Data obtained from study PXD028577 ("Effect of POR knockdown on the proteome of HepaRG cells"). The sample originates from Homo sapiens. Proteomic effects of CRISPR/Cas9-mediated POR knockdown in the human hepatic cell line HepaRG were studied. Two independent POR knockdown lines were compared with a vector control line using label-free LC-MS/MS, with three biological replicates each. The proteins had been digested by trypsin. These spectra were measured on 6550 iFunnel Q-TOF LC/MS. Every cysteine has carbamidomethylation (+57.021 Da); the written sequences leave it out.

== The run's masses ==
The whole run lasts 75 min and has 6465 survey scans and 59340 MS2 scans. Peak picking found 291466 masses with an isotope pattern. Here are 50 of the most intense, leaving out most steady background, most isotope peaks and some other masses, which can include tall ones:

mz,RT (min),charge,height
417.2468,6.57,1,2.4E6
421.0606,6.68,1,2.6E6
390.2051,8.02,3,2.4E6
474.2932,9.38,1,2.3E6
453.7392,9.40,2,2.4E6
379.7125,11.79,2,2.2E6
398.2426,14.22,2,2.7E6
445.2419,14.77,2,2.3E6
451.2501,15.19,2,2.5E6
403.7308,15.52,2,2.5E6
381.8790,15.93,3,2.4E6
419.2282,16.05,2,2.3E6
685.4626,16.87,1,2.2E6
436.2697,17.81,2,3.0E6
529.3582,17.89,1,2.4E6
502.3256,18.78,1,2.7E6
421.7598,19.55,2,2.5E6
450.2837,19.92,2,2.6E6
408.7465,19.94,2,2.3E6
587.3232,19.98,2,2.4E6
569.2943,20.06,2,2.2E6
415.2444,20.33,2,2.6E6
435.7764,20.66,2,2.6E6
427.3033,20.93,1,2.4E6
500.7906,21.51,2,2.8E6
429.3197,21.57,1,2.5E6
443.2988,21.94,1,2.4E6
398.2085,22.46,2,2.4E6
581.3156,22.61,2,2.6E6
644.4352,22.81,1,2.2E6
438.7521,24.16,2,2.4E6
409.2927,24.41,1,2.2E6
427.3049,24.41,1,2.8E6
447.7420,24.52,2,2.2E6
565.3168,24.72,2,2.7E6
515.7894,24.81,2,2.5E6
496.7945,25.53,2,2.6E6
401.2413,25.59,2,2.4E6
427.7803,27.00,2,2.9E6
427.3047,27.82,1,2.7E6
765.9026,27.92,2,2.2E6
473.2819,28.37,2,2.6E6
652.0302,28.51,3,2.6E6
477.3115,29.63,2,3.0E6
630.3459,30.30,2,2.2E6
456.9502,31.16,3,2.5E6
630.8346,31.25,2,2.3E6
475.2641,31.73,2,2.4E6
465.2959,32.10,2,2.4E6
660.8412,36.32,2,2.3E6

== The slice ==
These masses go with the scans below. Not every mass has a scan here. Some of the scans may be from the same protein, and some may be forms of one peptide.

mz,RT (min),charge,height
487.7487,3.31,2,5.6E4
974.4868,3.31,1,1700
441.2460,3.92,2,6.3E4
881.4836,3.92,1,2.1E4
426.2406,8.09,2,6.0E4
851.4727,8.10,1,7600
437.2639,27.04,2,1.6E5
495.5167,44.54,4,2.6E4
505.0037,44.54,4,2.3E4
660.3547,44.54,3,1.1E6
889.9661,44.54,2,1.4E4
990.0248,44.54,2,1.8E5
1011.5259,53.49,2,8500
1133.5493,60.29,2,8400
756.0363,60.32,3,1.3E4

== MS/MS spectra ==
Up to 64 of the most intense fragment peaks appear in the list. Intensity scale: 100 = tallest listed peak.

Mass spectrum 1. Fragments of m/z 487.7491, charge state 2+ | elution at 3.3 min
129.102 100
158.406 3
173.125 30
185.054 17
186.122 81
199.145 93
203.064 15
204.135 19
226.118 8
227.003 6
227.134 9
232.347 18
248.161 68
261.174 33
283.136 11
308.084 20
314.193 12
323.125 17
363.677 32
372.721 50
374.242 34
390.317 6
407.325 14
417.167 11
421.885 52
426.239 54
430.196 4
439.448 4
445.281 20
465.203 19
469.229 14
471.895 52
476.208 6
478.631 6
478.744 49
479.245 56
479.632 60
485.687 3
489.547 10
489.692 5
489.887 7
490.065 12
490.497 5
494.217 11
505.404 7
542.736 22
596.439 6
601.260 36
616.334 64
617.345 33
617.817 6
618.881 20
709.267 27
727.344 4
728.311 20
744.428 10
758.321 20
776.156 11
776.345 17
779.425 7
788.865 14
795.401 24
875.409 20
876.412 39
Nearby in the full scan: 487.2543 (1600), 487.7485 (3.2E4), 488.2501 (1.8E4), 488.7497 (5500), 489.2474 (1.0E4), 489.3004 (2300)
Ions assigned:
* 204.14 = y2
* 374.24 = y4
* 445.28 = y5
* 616.33 = y7
* 744.43 = y8
* 372.72 = y8^2+
* 601.26 = b6
* 129.10 = y1-18
* 203.06 = a2
* 478.74 = parent-18^2+
* 479.25 = parent-18^2+ isotope
Candidates:
#1 DDKGNAIGGK	very strong, 99%
Protein: Aldo-keto reductase family 1 member B10 (AKR1B10, O60218)

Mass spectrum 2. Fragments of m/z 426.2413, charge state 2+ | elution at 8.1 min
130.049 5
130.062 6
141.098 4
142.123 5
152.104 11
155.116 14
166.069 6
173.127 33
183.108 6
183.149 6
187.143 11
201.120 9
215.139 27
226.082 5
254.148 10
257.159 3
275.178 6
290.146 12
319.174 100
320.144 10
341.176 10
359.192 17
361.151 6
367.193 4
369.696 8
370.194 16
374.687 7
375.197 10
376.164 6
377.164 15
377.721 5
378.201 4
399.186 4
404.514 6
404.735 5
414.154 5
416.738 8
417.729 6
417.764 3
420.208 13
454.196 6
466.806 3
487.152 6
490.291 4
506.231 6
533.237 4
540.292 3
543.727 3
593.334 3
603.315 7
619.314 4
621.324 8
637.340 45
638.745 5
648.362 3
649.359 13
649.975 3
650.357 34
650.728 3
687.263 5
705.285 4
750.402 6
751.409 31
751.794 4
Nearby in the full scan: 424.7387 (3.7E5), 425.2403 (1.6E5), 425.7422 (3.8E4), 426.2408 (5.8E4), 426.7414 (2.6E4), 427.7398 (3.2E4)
Ions assigned:
* 290.15 = y2
* 540.29 = y4
* 637.34 = y5
* 319.17 = y5^2+
* 369.70 = y6^2+
* 215.14 = b2
* 187.14 = a2
* 417.73 = parent-17^2+
Candidates:
#1 LTPIHDR	strong, 95%
Protein: Proteasome subunit beta type-6 (PSMB6, P28072)

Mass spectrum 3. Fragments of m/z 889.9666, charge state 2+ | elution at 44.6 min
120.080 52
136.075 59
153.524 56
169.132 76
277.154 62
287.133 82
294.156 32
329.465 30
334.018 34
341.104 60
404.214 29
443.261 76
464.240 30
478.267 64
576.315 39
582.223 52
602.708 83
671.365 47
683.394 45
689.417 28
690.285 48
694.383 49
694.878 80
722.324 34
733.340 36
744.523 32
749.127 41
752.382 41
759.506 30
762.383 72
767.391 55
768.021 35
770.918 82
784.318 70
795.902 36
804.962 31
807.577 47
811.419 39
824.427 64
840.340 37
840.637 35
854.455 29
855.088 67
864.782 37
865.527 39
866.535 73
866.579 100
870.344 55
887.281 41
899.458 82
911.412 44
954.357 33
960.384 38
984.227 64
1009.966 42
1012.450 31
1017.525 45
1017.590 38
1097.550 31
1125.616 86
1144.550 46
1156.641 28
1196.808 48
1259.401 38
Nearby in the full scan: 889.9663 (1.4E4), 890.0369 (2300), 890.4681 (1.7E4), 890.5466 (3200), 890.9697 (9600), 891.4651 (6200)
Ions assigned:
* 576.32 = y5
* 762.38 = y6
* 899.46 = y7
* 1125.62 = y9
* 694.38 = y11^2+
* 277.15 = b2
* 767.39 = b6
* 1017.53 = b8
* 120.08 = F immonium
* 136.08 = Y immonium
Candidates:
#1 YLDVYLIHWPQGFK	very strong, 99%
Protein: Aldo-keto reductase family 1 member B10 (AKR1B10, O60218) (or a close relative)

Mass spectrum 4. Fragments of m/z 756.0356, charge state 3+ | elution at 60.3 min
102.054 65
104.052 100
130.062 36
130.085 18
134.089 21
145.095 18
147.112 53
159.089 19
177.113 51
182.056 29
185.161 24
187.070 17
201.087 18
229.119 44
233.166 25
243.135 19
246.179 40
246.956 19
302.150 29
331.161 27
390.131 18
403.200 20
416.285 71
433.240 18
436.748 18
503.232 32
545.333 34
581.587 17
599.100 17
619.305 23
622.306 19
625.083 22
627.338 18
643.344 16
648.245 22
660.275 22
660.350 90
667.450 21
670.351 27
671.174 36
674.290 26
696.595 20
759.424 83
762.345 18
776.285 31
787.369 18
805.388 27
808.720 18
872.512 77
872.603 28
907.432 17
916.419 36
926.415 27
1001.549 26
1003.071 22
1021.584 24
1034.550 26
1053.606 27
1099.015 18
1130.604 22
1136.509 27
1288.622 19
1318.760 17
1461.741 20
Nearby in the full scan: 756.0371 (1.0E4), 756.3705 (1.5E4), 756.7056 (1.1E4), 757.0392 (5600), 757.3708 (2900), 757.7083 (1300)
Ions assigned:
* 147.11 = y1
* 246.18 = y2
* 416.29 = y4
* 545.33 = y5
* 660.35 = y6
* 759.42 = y7
* 872.51 = y8
* 1001.55 = y9
* 1130.60 = y10
* 1461.74 = y13
* 433.24 = b4
* 619.31 = b6
* 805.39 = b7
* 1136.51 = b10
* 130.09 = y1-17
* 622.31 = y11-18^2+
* 302.15 = b3-18
* 787.37 = b7-18
* 916.42 = b8-18
* 145.10 = a2
* 187.07 = DA internal
* 201.09 = EA internal
* 229.12 = LD internal
* 243.14 = EL internal
* 390.13 = MEE internal
* 102.05 = E immonium
* 104.05 = M immonium
* 159.09 = W immonium
Candidates:
#1 ATFLDAWEAMEELVDEGLVK	very strong, 99%
Protein: Aldo-keto reductase family 1 member B10 (AKR1B10, O60218)

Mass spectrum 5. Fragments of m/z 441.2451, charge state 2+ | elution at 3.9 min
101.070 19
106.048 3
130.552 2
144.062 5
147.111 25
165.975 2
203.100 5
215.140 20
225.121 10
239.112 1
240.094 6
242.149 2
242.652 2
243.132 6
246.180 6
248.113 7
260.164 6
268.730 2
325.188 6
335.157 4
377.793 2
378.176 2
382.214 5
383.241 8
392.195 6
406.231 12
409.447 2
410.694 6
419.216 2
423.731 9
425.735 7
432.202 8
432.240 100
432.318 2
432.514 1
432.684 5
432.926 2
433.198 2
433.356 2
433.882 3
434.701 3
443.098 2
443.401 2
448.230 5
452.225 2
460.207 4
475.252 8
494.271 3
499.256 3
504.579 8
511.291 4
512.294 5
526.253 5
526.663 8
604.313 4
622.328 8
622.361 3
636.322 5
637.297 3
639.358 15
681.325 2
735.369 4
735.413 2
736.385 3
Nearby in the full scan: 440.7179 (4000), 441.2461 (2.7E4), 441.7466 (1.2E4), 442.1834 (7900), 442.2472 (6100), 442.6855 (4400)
Ions assigned:
* 147.11 = y1
* 246.18 = y2
* 383.24 = y3
* 511.29 = y4
* 639.36 = y5
* 243.13 = b2
* 499.26 = b4
* 636.32 = b5
* 735.37 = b6
* 494.27 = y4-17
* 622.33 = y5-17
* 735.41 = y6-17
* 225.12 = b2-18
* 215.14 = a2
* 432.24 = parent-18^2+
* 242.15 = LQ internal
* 101.07 = Q immonium
Candidates:
#1 ELQQHVK	very strong, 99%
Protein: Acyl-coenzyme A synthetase ACSM2A, mitochondrial (ACSM2A, Q08AH3) (or a close relative)

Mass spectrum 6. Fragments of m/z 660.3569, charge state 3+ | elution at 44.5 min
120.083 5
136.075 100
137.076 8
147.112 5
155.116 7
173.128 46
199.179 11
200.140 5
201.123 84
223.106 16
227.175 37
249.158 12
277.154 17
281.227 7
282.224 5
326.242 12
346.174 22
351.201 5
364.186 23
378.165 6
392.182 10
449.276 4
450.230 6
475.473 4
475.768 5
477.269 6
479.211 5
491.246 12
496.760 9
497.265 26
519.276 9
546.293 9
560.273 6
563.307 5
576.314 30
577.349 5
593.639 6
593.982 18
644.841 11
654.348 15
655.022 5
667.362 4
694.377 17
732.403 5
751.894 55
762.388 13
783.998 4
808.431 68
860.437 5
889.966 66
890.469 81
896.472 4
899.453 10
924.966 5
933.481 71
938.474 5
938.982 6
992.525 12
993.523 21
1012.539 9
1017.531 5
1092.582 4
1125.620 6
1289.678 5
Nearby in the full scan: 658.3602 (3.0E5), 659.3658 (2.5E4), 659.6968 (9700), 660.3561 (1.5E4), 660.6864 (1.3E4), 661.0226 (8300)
Compared with scan 3, this peptide measures about 200.13 Da heavier. The two peak together, so the shorter may have broken off the longer in the ion source. Shared peaks include that scan's y5, y6, y7, y9 and y11^2+.
Ions assigned:
* 147.11 = y1
* 351.20 = y3
* 576.31 = y5
* 762.39 = y6
* 899.45 = y7
* 450.23 = y7^2+
* 1012.54 = y8
* 1125.62 = y9
* 563.31 = y9^2+
* 644.84 = y10^2+
* 694.38 = y11^2+
* 751.89 = y12^2+
* 808.43 = y13^2+
* 889.97 = y14^2+
* 933.48 = y15^2+
* 201.12 = b2
* 364.19 = b3
* 477.27 = b4
* 277.15 = y2-17
* 924.97 = y15-17^2+
* 346.17 = b3-18
* 173.13 = a2
* 449.28 = a4
* 654.35 = parent-18^3+
* 199.18 = LI-28 internal
* 227.18 = LI internal
* 378.17 = DVY internal
* 392.18 = YLD internal
* 479.21 = SYLD internal
* 491.25 = YLDV internal
* 120.08 = F immonium
* 136.08 = Y immonium
* 890.47 = y14^2+ isotope
Candidates:
#1 LSYLDVYLIHWPQGFK	strong, 90%
Protein: Aldo-keto reductase family 1 member B10 (AKR1B10, O60218) (or a close relative)

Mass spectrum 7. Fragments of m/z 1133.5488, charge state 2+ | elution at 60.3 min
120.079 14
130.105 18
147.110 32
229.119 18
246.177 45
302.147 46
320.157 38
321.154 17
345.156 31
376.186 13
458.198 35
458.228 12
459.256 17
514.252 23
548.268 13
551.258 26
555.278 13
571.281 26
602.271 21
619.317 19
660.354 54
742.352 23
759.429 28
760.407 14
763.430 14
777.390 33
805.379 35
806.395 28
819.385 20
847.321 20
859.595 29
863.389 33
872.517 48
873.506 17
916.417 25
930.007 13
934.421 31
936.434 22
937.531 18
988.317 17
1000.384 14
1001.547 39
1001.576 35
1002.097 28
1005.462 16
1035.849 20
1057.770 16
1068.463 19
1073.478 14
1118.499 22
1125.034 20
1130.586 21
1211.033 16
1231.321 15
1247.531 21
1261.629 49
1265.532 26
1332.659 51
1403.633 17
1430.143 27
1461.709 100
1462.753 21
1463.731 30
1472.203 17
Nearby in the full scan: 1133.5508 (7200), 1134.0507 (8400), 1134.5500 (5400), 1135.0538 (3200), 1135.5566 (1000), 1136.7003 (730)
The same neutral mass as scan 4, at another charge and at about the same time. Shared peaks include that scan's y1, y2, y6, y7, y8, y9, y10 and y13.
Ions assigned:
* 147.11 = y1
* 246.18 = y2
* 660.35 = y6
* 759.43 = y7
* 872.52 = y8
* 1001.55 = y9
* 1130.59 = y10
* 1261.63 = y11
* 1332.66 = y12
* 1461.71 = y13
* 320.16 = b3
* 548.27 = b5
* 619.32 = b6
* 805.38 = b7
* 934.42 = b8
* 1005.46 = b9
* 1265.53 = b11
* 302.15 = b3-18
* 916.42 = b8-18
* 1118.50 = b10-18
* 1247.53 = b11-18
* 777.39 = a7
* 1125.03 = parent-17^2+
* 229.12 = LD internal
* 376.19 = FLD internal
* 458.20 = AWEA internal
* 120.08 = F immonium
Candidates:
#1 ATFLDAWEAMEELVDEGLVK	very strong, 99%
Protein: Aldo-keto reductase family 1 member B10 (AKR1B10, O60218)

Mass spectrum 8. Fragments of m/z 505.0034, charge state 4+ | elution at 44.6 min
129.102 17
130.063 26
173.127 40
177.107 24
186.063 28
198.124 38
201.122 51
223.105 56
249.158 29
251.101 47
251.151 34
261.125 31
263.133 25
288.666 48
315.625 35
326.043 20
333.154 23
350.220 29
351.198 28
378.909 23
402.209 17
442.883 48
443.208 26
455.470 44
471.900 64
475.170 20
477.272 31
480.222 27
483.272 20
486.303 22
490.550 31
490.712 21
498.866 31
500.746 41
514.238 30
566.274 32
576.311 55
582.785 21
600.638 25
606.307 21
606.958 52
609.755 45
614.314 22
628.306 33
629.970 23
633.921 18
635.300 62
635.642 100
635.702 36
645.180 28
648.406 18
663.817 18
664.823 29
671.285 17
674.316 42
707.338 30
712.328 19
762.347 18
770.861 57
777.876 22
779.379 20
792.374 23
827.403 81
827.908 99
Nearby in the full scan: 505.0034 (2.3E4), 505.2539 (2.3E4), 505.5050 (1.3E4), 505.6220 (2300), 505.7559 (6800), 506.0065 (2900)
Ions assigned: no assignments
Candidates: unknown

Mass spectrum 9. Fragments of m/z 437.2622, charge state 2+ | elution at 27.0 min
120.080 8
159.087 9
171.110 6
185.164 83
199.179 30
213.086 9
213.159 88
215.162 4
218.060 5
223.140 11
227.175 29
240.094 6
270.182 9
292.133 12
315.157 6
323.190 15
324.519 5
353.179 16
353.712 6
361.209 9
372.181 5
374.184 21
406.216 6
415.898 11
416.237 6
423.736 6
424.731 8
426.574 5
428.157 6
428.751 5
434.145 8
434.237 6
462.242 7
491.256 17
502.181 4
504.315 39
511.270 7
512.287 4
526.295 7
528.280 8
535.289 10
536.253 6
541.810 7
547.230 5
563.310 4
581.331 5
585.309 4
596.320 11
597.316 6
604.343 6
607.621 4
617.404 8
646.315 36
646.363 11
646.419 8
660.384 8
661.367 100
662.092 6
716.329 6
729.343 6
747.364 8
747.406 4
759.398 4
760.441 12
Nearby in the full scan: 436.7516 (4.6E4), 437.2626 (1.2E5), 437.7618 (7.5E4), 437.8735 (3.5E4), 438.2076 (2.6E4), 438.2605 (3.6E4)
Ions assigned:
* 434.24 = y3
* 491.26 = y4
* 604.34 = y5
* 661.37 = y6
* 760.44 = y7
* 213.16 = b2
* 270.18 = b3
* 416.24 = y3-18
* 185.16 = a2
* 428.75 = parent-17^2+
Candidates:
#1 IVGLGTWK	very strong, 98%
Protein: Aldo-keto reductase family 1 member B10 (AKR1B10, O60218)

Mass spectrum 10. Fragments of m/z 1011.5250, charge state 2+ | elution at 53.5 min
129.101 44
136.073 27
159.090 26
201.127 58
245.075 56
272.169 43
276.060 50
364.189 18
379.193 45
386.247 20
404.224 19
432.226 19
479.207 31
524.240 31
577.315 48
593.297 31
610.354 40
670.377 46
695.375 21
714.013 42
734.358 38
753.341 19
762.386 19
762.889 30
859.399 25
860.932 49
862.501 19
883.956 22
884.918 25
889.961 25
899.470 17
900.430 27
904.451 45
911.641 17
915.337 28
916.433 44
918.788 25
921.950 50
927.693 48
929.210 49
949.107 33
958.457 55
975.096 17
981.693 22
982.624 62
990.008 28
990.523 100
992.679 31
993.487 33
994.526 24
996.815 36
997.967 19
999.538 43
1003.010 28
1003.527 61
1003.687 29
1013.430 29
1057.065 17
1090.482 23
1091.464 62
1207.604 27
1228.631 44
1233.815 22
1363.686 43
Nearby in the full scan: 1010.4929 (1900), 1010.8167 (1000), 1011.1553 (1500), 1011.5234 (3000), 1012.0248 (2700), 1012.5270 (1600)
Ions assigned:
* 201.13 = b2
* 364.19 = b3
* 1003.01 = parent-17^2+
* 136.07 = Y immonium
* 159.09 = W immonium
Candidates:
#1 LSYLDVYLIHWPQGFK(carb)	very weak, 25%
#2 PPSPPMSGKGTLGRHSPYR	very weak, 20%
Protein: Aldo-keto reductase family 1 member B10 (AKR1B10, O60218) (or a close relative), if the peptide is right

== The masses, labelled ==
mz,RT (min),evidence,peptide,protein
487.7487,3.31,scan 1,DDKGNAIGGK,AKR1B10
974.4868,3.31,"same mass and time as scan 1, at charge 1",DDKGNAIGGK,AKR1B10
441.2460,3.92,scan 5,ELQQHVK,ACSM2A (or a close relative)
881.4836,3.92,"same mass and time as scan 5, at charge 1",ELQQHVK,ACSM2A (or a close relative)
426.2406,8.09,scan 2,LTPIHDR,PSMB6
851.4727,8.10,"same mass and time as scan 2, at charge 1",LTPIHDR,PSMB6
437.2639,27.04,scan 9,IVGLGTWK,AKR1B10
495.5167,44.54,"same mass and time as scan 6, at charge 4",LSYLDVYLIHWPQGFK,AKR1B10 (or a close relative)
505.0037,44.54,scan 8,not assigned,-
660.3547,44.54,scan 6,LSYLDVYLIHWPQGFK,AKR1B10 (or a close relative)
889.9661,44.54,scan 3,YLDVYLIHWPQGFK,AKR1B10 (or a close relative)
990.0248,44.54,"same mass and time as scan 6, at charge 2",LSYLDVYLIHWPQGFK,AKR1B10 (or a close relative)
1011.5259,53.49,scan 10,LSYLDVYLIHWPQGFK(carb) (only a guess),"AKR1B10 (or a close relative), if the peptide is right"
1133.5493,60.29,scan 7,ATFLDAWEAMEELVDEGLVK,AKR1B10
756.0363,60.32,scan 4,ATFLDAWEAMEELVDEGLVK,AKR1B10

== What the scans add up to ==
- Scans 1, 3, 4, 6, 7 and 9: 5 peptides of Aldo-keto reductase family 1 member B10 (AKR1B10, O60218). These scans cover residues 15-22, 102-117 and 126-155 of its 316 residues. 2 of the peptides could also come from a close relative. Scan 10 may belong here too.